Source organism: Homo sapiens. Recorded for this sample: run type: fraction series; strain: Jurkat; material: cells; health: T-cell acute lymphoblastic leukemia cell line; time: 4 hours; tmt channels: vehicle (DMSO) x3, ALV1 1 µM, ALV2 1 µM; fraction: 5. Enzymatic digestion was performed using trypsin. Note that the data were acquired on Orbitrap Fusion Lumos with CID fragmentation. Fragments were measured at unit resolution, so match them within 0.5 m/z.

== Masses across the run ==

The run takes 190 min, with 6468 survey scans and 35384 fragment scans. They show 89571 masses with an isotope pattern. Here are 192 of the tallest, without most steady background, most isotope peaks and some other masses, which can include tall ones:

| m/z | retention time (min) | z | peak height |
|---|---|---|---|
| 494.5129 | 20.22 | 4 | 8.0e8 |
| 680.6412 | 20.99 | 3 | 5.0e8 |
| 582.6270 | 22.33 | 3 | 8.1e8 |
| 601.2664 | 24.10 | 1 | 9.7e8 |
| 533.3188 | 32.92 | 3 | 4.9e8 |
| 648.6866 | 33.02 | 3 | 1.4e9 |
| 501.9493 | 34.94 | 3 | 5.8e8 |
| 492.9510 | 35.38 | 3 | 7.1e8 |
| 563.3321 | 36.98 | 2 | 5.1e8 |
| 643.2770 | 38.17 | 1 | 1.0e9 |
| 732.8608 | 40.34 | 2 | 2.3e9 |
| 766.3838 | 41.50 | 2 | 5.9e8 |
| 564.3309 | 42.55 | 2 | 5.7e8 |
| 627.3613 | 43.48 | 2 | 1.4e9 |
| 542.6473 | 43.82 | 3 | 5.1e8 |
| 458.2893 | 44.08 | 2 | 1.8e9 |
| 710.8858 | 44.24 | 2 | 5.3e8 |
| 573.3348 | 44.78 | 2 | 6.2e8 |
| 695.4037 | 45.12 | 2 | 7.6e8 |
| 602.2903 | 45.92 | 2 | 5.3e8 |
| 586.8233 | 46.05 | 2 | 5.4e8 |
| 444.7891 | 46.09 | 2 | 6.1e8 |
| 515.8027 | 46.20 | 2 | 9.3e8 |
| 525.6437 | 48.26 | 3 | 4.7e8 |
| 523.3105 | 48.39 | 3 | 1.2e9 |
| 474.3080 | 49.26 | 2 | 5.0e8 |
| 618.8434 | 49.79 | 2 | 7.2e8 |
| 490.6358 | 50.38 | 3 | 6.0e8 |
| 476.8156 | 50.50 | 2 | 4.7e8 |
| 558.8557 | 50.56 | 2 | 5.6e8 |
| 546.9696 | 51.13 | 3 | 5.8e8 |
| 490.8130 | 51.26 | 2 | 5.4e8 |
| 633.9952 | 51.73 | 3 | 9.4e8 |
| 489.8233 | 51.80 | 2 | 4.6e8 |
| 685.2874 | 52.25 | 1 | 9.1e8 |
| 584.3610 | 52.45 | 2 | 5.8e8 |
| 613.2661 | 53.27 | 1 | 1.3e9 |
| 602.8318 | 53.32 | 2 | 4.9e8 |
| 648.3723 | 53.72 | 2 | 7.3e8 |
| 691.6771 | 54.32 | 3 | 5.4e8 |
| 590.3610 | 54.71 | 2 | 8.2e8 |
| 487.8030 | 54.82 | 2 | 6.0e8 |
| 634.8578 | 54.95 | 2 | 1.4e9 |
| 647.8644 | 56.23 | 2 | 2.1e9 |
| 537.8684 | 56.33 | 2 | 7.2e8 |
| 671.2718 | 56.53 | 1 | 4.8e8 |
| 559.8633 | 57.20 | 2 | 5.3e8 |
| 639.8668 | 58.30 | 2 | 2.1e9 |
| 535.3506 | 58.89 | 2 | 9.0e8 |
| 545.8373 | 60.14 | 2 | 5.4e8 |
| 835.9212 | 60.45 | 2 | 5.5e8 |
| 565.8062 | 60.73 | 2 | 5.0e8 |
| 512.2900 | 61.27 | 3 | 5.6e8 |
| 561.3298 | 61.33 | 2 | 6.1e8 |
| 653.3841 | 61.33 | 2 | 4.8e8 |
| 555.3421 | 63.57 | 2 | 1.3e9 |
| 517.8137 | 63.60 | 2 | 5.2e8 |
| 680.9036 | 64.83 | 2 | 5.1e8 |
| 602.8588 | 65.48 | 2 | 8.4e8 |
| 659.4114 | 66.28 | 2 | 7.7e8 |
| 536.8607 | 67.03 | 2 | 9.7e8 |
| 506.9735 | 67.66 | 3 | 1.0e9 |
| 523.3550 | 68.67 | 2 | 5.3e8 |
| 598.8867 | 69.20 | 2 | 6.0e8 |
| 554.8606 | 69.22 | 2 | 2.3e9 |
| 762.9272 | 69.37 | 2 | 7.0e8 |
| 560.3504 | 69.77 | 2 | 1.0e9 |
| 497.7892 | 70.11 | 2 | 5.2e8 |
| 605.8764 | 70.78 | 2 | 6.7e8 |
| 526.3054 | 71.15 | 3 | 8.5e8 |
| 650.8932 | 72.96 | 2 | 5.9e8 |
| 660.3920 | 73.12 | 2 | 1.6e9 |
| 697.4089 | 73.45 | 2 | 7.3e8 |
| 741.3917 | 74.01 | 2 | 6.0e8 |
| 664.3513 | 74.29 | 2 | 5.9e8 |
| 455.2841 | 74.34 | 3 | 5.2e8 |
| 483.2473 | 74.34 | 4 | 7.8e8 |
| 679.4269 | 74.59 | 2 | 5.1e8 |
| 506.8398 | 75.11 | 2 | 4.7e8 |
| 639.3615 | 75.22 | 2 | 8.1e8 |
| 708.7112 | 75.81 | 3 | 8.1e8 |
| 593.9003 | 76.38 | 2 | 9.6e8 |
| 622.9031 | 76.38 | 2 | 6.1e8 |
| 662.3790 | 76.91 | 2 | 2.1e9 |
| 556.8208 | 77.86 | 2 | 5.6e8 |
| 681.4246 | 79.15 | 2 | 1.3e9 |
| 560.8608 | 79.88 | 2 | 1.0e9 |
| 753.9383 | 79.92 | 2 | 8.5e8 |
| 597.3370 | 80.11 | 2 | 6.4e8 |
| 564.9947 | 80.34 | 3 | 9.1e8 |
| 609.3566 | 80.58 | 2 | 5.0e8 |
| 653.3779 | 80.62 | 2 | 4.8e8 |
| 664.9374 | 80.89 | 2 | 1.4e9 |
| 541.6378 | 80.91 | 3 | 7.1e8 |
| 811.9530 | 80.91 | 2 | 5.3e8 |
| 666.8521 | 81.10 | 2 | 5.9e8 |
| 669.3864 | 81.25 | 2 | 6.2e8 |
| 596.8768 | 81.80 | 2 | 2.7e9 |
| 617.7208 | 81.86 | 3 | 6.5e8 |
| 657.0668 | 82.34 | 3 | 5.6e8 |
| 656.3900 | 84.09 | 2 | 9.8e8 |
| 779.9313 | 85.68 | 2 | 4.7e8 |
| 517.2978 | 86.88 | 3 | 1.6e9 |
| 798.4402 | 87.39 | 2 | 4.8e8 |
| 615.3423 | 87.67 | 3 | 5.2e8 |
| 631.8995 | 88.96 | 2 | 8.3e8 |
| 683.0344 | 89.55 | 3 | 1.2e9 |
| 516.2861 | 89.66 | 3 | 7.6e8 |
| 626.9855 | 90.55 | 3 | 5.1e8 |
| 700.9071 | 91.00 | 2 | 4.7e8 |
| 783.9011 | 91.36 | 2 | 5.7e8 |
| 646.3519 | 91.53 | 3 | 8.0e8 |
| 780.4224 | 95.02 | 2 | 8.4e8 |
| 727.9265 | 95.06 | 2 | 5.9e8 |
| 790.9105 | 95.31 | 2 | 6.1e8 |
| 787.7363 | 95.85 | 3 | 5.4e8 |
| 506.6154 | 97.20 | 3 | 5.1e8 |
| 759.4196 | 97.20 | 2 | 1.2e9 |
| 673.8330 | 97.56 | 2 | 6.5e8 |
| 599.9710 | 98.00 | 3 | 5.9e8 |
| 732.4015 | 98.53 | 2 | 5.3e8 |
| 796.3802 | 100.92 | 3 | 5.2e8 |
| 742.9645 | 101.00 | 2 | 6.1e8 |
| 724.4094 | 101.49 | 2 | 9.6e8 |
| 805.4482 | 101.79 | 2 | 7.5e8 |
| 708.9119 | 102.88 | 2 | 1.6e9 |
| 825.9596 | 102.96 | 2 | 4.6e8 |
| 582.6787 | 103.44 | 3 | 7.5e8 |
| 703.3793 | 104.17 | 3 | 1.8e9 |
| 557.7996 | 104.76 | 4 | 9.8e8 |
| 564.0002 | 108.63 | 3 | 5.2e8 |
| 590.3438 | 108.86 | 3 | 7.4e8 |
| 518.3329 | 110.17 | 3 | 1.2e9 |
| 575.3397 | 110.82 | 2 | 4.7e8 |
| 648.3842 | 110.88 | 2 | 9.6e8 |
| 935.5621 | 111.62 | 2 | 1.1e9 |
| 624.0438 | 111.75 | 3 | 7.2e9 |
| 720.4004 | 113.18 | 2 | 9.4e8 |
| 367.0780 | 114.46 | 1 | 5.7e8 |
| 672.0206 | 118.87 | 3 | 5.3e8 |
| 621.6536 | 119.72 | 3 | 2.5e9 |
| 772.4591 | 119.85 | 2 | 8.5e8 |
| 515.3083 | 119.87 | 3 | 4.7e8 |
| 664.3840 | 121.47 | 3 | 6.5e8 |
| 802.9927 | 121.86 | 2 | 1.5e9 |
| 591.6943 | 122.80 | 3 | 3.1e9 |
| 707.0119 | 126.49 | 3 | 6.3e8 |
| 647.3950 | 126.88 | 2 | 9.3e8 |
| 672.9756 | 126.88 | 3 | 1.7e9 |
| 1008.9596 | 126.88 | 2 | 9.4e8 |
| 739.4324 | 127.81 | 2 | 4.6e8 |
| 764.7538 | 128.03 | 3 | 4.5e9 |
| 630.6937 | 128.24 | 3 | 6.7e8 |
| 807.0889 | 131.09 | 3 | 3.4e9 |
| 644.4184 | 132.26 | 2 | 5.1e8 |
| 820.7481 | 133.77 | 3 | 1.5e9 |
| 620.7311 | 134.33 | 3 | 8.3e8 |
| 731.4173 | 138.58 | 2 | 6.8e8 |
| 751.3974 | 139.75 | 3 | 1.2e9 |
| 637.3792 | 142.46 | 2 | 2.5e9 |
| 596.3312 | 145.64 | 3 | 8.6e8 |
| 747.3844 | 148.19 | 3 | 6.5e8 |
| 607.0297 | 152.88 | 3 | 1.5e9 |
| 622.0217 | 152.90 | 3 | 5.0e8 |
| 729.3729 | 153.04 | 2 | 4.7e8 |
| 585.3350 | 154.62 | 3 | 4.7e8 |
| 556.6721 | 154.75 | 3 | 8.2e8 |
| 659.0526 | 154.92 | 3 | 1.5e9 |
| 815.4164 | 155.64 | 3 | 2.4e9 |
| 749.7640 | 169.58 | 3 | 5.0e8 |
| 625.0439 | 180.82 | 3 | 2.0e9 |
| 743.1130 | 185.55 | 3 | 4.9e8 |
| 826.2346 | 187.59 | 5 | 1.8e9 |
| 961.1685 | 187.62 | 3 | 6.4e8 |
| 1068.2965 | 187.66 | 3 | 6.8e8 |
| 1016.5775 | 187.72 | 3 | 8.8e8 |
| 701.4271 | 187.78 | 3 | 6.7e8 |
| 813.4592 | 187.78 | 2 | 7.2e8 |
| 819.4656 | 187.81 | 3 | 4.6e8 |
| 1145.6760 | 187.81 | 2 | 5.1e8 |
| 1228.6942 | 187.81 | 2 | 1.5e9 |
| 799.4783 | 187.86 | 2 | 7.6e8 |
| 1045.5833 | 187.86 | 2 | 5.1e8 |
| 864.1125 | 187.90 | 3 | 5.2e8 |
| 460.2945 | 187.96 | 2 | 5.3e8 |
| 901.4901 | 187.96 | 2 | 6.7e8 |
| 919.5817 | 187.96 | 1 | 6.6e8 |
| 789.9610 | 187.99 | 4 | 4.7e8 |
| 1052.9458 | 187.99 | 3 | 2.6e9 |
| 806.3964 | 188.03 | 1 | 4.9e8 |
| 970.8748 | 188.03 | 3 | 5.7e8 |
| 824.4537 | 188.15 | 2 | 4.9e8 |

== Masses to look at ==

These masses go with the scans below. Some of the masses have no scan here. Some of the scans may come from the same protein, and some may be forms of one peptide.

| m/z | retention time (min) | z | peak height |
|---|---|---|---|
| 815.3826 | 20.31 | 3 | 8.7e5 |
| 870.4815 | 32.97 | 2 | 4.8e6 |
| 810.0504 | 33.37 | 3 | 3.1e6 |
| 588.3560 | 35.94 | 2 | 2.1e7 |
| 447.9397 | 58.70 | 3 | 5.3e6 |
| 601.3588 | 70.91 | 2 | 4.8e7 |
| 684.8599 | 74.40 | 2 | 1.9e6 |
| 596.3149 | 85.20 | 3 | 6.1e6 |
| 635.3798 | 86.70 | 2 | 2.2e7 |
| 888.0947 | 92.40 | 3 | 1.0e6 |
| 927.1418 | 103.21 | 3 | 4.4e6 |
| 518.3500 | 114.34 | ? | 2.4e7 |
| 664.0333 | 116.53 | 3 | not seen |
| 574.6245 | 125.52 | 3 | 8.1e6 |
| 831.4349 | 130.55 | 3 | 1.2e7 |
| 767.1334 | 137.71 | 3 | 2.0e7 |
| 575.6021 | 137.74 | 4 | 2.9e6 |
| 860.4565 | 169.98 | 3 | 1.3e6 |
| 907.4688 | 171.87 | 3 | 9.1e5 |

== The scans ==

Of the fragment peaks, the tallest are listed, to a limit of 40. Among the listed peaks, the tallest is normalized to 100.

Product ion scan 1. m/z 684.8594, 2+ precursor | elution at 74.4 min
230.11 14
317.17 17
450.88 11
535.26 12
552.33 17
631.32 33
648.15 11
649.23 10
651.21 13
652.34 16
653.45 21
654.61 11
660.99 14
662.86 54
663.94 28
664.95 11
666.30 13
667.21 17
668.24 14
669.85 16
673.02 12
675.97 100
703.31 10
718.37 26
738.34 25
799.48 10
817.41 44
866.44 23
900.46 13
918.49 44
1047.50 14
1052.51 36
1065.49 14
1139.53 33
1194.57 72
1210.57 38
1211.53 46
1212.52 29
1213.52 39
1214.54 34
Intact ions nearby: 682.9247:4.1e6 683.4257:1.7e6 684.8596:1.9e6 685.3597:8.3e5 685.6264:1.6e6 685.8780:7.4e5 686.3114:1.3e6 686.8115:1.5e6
Top hit: [TMT6plex]-SWQSVTFER
Estimated confidence: 0.99
Next best: -
Identified fragments:
y4: 552.33
y5: 651.21
y6: 738.34
y7: 866.44
y8: 1052.51
b1: 317.17
b3: 631.32
b4: 718.37
b5: 817.41
b6: 918.49
b7: 1065.49
b8: 1194.57
y4-NH3: 535.26
b5-H2O: 799.48
b6-H2O: 900.46
b7-H2O: 1047.50
p-H2O^2+: 675.97

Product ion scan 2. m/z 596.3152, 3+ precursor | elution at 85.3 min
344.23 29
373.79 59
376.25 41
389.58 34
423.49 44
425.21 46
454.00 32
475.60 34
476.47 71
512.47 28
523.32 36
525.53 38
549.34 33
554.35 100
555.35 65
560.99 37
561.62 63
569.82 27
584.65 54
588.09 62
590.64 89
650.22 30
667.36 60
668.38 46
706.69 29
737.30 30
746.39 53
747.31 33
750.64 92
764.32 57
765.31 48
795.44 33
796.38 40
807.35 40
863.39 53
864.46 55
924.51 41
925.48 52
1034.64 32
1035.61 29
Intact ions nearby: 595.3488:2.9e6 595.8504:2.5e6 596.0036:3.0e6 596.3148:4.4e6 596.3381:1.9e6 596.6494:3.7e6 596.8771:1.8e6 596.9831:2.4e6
Top hit: [TMT6plex]-FGDQSVEQIEHLR
Estimated confidence: 0.99
Next best: -
Identified fragments:
y3: 425.21
y4: 554.35
y5: 667.36
y6: 795.44
y7: 924.51
y8^2+: 512.47
b3: 549.34
b5: 764.32
b6: 863.39
b8^2+: 560.99
b11^2+: 750.64
b12^2+: 807.35

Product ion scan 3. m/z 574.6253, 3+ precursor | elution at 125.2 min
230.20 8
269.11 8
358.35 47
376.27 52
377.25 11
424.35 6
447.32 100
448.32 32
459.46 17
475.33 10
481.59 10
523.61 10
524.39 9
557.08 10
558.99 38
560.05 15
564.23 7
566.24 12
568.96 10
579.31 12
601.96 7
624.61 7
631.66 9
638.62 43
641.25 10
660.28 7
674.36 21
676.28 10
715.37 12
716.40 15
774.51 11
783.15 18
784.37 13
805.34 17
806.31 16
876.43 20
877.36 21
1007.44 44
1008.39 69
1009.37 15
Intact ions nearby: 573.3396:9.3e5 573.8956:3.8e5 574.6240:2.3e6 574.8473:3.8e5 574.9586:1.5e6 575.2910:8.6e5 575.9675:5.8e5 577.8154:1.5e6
Top hit: [TMT6plex]-WMEEAMHMAK[TMT6plex]
Estimated confidence: 0.99
Next best: -
Identified fragments:
y1: 376.27
y2: 447.32
y4: 715.37
y6^2+: 459.46
y7^2+: 523.61
b3: 676.28
b4: 805.34
b5: 876.43
b6: 1007.44
b8^2+: 638.62
y8-H2O^2+: 579.31
y4^2+ or y1-H2O: 358.35
p-H2O^3+: 568.96
y1 M+1: 377.25
y2 M+1: 448.32

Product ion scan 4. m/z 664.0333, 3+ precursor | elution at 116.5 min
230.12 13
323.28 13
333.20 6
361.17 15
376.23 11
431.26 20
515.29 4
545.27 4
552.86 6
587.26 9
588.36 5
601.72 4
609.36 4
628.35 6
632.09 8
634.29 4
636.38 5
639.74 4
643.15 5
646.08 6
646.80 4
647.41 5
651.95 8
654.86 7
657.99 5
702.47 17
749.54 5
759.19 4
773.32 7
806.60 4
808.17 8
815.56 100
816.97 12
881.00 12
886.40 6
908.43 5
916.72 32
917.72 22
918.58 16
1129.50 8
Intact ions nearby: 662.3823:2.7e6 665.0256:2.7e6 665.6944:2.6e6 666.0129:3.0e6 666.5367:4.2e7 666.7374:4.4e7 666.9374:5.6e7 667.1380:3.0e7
Top hit: [TMT6plex]-MPEWIGGESELRK[TMT6plex]
Estimated confidence: 0.99
Next best: -
Identified fragments:
y1: 376.23
y3^2+: 323.28
y5^2+: 431.26
y8^2+: 552.86
y9^2+: 609.36
y10^2+: 702.47
y12^2+: 815.56
b1: 361.17
b2^2+: 230.12
b3: 587.26
b4: 773.32
b5: 886.40
b8: 1129.50
b12^2+: 808.17
y3-NH3: 628.35
a1: 333.20
p-H2O^3+: 657.99

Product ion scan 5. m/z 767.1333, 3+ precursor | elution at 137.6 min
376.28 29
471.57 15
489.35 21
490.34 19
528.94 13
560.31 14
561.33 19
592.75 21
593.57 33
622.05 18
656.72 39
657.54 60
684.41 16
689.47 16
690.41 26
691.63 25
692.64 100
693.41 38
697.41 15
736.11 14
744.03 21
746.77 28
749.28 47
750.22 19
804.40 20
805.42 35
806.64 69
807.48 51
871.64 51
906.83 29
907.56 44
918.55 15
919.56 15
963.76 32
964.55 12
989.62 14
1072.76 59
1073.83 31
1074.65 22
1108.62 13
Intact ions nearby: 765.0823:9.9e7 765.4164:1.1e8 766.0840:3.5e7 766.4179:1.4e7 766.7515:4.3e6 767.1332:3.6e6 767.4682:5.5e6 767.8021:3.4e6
Top hit: [TMT6plex]-SGK[TMT6plex]PILEGAALDEALK[TMT6plex]
Estimated confidence: 0.99
Next best: -
Identified fragments:
y1: 376.28
y2: 489.35
y3: 560.31
y4: 689.47
y5: 804.40
y14^2+: 963.76
b5^2+: 471.57
b7^2+: 592.75
b9^2+: 656.72

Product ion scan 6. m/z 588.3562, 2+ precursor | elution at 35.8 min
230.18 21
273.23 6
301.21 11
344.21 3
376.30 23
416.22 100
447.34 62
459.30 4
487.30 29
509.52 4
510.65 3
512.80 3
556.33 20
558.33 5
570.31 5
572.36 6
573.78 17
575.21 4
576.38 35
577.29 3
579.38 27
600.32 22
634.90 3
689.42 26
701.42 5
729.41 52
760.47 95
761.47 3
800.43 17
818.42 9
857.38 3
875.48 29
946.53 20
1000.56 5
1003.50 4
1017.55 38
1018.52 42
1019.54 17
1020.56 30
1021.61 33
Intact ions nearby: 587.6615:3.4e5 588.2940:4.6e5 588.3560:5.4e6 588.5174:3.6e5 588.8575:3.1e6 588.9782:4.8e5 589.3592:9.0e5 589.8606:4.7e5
Top hit: [TMT6plex]-ADALEAK[TMT6plex]
Estimated confidence: 0.99
Next best: -
Identified fragments:
y1: 376.30
y2: 447.34
y3: 576.38
y4: 689.42
y5: 760.47
y6: 875.48
b1: 301.21
b2: 416.22
b3: 487.30
b4: 600.32
b5: 729.41
b6: 800.43
y3-H2O: 558.33
y6-H2O: 857.38
a1: 273.23
a3: 459.30
a4: 572.36
a5: 701.42
p-H2O^2+: 579.38
y3 M+1: 577.29
y5 M+1: 761.47

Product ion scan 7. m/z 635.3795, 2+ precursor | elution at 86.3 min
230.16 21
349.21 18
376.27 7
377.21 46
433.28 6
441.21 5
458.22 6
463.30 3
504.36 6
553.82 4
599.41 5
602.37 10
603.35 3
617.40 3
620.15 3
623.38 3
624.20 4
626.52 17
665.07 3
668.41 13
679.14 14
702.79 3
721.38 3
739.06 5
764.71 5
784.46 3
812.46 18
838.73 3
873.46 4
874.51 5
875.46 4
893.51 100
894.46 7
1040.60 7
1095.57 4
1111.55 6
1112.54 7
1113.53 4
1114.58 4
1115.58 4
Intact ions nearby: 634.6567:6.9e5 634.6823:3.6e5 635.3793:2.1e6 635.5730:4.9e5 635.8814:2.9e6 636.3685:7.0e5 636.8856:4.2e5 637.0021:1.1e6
Top hit: [TMT6plex]-FPQPIPVSR
Estimated confidence: 0.98
Next best: -
Identified fragments:
y4: 458.22
y6: 668.41
y8: 893.51
b1: 377.21
b3: 602.37
b5: 812.46
b8: 1095.57
y4-NH3: 441.21
a1: 349.21
a5: 784.46
p-H2O^2+: 626.52
b3 M+1: 603.35
y8 M+1: 894.46

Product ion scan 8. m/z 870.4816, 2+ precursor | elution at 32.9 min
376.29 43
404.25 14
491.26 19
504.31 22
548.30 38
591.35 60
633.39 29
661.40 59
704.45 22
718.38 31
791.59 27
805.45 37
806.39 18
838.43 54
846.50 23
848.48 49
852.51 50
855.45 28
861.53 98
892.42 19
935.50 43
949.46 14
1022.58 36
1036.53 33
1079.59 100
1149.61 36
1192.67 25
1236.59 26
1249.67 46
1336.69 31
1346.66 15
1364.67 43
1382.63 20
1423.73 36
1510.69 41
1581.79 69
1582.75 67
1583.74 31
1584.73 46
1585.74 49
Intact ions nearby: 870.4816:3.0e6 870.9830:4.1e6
Top hit: [TMT6plex]-SSSGLGSSGSLSQK[TMT6plex]
Estimated confidence: 0.99
Next best: -
Identified fragments:
y1: 376.29
y2: 504.31
y3: 591.35
y4: 704.45
y5: 791.59
y6: 848.48
y7: 935.50
y8: 1022.58
y9: 1079.59
y10: 1192.67
y11: 1249.67
y12: 1336.69
y13: 1423.73
b2: 404.25
b3: 491.26
b4: 548.30
b5: 661.40
b6: 718.38
b7: 805.45
b8: 892.42
b9: 949.46
b10: 1036.53
b11: 1149.61
b12: 1236.59
b13: 1364.67
b13-H2O: 1346.66
a5: 633.39
p-H2O^2+: 861.53
b7 M+1: 806.39

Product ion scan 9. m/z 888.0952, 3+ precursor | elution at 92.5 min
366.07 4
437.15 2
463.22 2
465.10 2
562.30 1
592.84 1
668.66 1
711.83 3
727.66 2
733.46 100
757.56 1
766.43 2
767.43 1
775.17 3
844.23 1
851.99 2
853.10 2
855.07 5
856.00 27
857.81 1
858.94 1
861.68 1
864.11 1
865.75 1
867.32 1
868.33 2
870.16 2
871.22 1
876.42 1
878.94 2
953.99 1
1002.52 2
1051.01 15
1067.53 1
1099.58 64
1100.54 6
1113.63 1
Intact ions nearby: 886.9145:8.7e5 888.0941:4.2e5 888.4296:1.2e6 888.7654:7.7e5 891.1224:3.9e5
Top hit: unidentified

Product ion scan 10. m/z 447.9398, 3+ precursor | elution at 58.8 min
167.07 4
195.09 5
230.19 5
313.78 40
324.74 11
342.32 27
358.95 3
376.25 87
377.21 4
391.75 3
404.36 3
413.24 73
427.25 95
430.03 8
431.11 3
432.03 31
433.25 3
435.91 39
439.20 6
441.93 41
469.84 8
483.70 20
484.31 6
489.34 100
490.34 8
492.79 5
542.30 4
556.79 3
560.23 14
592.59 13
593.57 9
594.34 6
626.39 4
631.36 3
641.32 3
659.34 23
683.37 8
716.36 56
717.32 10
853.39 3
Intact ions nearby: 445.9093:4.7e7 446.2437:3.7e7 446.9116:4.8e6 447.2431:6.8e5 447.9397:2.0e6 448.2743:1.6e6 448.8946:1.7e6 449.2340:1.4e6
Top hit: [TMT6plex]-GWSVGHLK[TMT6plex]
Estimated confidence: 0.99
Next best: -
Identified fragments:
y1: 376.25
y2: 489.34
y3: 626.39
y3^2+: 313.78
y4: 683.37
y4^2+: 342.32
y5^2+: 391.75
b3: 560.23
b4: 659.34
b5: 716.36
b6: 853.39
b6^2+: 427.25
b7^2+: 483.70
b3-H2O: 542.30
b4-H2O: 641.32
p-H2O^3+: 441.93
y1 M+1: 377.21
y2 M+1: 490.34
b5 M+1: 717.32

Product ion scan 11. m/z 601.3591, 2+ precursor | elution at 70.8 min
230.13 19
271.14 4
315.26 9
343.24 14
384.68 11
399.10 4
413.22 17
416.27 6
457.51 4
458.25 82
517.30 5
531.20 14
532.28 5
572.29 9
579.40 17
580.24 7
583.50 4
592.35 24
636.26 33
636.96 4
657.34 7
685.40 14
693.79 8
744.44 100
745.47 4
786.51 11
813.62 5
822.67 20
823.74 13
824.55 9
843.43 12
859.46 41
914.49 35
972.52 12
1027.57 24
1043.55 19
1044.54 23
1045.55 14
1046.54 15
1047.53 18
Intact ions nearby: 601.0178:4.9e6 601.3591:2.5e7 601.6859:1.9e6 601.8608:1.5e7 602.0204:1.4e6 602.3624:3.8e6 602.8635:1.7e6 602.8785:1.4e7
Top hit: [TMT6plex]-IDGGITGALR
Estimated confidence: 0.99
Next best: -
Identified fragments:
y4: 416.27
y5: 517.30
y8: 744.44
y9: 859.46
b1: 343.24
b2: 458.25
b4: 572.29
b5: 685.40
b6: 786.51
b7: 843.43
b8: 914.49
b9: 1027.57
y2-NH3: 271.14
y4-NH3: 399.10
a1: 315.26
a5: 657.34
p-H2O^2+: 592.35
y8 M+1: 745.47

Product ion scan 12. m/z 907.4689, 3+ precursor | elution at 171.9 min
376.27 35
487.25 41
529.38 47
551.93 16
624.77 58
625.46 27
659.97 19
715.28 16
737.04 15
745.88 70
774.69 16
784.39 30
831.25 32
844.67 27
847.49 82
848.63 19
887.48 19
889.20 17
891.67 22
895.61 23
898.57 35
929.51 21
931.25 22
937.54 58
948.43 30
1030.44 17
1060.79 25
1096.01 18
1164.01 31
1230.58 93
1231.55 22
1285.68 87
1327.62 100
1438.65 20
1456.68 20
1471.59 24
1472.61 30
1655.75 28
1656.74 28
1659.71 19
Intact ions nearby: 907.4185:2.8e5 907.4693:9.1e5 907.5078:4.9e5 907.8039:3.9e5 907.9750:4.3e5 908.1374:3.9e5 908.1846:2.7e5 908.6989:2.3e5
Top hit: [TMT6plex]-TLPM[Oxidation]QIDGEPWMQTPC[Carbamidomethyl]TIK[TMT6plex]
Estimated confidence: 0.90
Next best: -
Identified fragments:
y1: 376.27
y5: 847.49
y6: 948.43
y10^2+: 745.88
b6: 929.51
b9: 1230.58
b10: 1327.62
b14^2+: 937.54
y10-H2O^2+: 737.04
b18-H2O^2+: 1164.01
y5 M+1: 848.63
b9 M+1: 1231.55

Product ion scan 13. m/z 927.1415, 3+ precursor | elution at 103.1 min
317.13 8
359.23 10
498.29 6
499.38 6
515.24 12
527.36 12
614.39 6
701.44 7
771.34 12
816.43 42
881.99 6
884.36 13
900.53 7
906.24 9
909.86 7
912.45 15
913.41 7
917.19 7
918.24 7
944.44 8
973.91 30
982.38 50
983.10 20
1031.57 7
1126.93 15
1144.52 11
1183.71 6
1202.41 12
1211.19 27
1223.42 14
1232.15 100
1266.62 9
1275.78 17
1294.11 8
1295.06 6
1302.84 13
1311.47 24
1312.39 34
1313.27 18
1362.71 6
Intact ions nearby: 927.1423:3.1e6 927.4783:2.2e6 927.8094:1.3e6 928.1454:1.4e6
Top hit: [TMT6plex]-SPISSDQSLSMTSNTILSADRPSR
Estimated confidence: 0.99
Next best: -
Identified fragments:
y3: 359.23
y4: 515.24
y18^2+: 982.38
y21^2+: 1126.93
y22^2+: 1183.71
y23^2+: 1232.15
b1: 317.13
b3: 527.36
b4: 614.39
b6: 816.43
b7: 944.44
b9: 1144.52
b11: 1362.71
b21^2+: 1211.19
y4-NH3: 498.29
y7-NH3: 771.34
y8-NH3: 884.36
b23-H2O^2+: 1294.11
y18-NH3^2+ or y18-H2O^2+: 973.91
b21-H2O^2+ or b21-NH3^2+: 1202.41

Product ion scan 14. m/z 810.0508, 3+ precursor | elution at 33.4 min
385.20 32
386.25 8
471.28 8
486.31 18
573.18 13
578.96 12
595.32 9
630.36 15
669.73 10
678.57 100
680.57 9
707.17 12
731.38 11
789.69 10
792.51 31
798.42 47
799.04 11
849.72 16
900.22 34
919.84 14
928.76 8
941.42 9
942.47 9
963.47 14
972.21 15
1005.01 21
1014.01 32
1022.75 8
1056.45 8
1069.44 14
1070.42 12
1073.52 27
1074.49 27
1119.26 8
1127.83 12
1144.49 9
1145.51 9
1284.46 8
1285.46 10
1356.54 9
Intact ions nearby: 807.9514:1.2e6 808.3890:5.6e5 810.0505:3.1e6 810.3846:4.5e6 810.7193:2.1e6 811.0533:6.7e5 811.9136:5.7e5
Top hit: [TMT6plex]-DSYSQMQSQAGGNNTGSTPLR
Estimated confidence: 0.99
Next best: -
Identified fragments:
y3: 385.20
y4: 486.31
y6: 630.36
y7: 731.38
y11: 1073.52
y12: 1144.49
y14^2+: 680.57
b3: 595.32
b6: 941.42
b7: 1069.44
b8^2+: 578.96
b9: 1284.46
b10^2+: 678.57
b11^2+: 707.17
b13^2+: 792.51
b14^2+: 849.72
b15^2+: 900.22
b16^2+: 928.76
b17^2+: 972.21
b18^2+: 1022.75
b20^2+: 1127.83
y9-NH3: 942.47
y11-NH3: 1056.45
b20-NH3^2+: 1119.26
y5 or y12^2+: 573.18
y3 M+1: 386.25

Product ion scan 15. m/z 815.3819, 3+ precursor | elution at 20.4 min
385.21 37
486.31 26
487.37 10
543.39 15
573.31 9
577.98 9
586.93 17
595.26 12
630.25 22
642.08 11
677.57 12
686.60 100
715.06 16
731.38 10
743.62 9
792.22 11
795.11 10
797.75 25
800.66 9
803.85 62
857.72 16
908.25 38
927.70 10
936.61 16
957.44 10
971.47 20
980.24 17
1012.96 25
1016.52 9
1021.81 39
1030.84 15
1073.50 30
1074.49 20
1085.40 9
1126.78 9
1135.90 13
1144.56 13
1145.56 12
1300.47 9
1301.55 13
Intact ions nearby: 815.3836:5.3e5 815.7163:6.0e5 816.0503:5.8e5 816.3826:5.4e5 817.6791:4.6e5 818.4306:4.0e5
Relative to scan 14, the neutral mass is about 15.99 Da heavier. Shared peaks include scan 14's b3, y3, y4, y6, y7, y11 and y12. Shifted by that mass, divided by the ion's charge: that scan's b6 to 957.44, b7 to 1085.40, b9 to 1300.47, b10^2+ to 686.60, b11^2+ to 715.06.
Top hit: [TMT6plex]-DSYSQM[Oxidation]QSQAGGNNTGSTPLR
Estimated confidence: 0.99
Next best: -
Identified fragments:
y3: 385.21
y4: 486.31
y5: 573.31
y6: 630.25
y7: 731.38
y10: 1016.52
y11: 1073.50
y12: 1144.56
b3: 595.26
b6: 957.44
b7: 1085.40
b7^2+: 543.39
b9: 1300.47
b10^2+: 686.60
b11^2+: 715.06
b12^2+: 743.62
b13^2+: 800.66
b14^2+: 857.72
b15^2+: 908.25
b16^2+: 936.61
b17^2+: 980.24
b18^2+: 1030.84
b20^2+: 1135.90
y4 M+1: 487.37
y11 M+1: 1074.49

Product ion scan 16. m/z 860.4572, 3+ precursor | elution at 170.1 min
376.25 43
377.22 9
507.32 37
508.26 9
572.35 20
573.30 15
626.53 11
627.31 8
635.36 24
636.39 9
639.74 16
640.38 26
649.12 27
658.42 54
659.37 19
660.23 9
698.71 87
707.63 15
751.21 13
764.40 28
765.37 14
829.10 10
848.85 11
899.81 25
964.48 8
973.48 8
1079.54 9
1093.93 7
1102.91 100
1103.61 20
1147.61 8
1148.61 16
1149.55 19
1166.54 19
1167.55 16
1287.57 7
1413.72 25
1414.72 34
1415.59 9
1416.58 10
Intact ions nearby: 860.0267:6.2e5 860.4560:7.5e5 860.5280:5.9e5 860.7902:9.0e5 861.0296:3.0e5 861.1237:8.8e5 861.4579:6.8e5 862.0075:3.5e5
Top hit: [TMT6plex]-EVTVPLEDTTVSDSLEQMK[TMT6plex]
Estimated confidence: 0.90
Next best: -
Identified fragments:
y1: 376.25
y2: 507.32
y3: 635.36
y4: 764.40
y6: 964.48
y7: 1079.54
y8: 1166.54
b4: 658.42
b11: 1413.72
b11^2+: 707.63
b12^2+: 751.21
b16^2+: 973.48
b18^2+: 1102.91
y8-H2O: 1148.61
y8-NH3: 1149.55
b4-H2O: 640.38
b11-H2O^2+: 698.71
y1 M+1: 377.22
y2 M+1: 508.26
y3 M+1: 636.39
b4 M+1: 659.37
y4 M+1: 765.37
y8 M+1: 1167.55

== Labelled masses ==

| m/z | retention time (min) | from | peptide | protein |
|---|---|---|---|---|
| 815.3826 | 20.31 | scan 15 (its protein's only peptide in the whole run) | [TMT6plex]-DSYSQM[Oxidation]QSQAGGNNTGSTPLR | ATP9B (rests on one peptide) |
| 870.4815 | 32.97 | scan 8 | [TMT6plex]-SSSGLGSSGSLSQK[TMT6plex] | MED1 |
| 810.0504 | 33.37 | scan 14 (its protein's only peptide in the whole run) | [TMT6plex]-DSYSQMQSQAGGNNTGSTPLR | ATP9B (rests on one peptide) |
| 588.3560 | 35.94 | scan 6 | [TMT6plex]-ADALEAK[TMT6plex] | BAZ1A |
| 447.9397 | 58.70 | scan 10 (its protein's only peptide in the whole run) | [TMT6plex]-GWSVGHLK[TMT6plex] | HERPUD1 (rests on one peptide) |
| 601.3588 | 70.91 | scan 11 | [TMT6plex]-IDGGITGALR | CHD3 |
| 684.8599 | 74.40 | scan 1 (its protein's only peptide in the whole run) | [TMT6plex]-SWQSVTFER | BTBD9 (rests on one peptide) |
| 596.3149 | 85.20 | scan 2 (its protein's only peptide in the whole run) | [TMT6plex]-FGDQSVEQIEHLR | TBC1D8 (rests on one peptide) |
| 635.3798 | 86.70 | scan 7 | [TMT6plex]-FPQPIPVSR | MED1 |
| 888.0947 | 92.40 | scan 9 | no label | - |
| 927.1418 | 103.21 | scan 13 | [TMT6plex]-SPISSDQSLSMTSNTILSADRPSR | MED1 |
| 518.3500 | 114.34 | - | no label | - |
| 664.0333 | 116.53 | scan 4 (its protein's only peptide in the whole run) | [TMT6plex]-MPEWIGGESELRK[TMT6plex] | JOSD1 (rests on one peptide) |
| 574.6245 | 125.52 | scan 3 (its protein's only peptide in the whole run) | [TMT6plex]-WMEEAMHMAK[TMT6plex] | ADAT2 (rests on one peptide) |
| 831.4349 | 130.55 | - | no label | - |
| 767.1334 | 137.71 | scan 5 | [TMT6plex]-SGK[TMT6plex]PILEGAALDEALK[TMT6plex] | HAUS3 |
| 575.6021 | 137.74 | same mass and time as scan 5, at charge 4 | [TMT6plex]-SGK[TMT6plex]PILEGAALDEALK[TMT6plex] | HAUS3 |
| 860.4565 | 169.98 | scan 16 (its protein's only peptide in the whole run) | [TMT6plex]-EVTVPLEDTTVSDSLEQMK[TMT6plex] | TSHZ3 (rests on one peptide) |
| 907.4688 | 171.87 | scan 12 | [TMT6plex]-TLPM[Oxidation]QIDGEPWMQTPC[Carbamidomethyl]TIK[TMT6plex] | DGKA |

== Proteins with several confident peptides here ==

- Scans 7, 8 and 13: 3 peptides of Mediator of RNA polymerase II transcription subunit 1 (MED1, Q15648). These scans cover residues 307-315, 1245-1258 and 1536-1559 of its 1581 residues.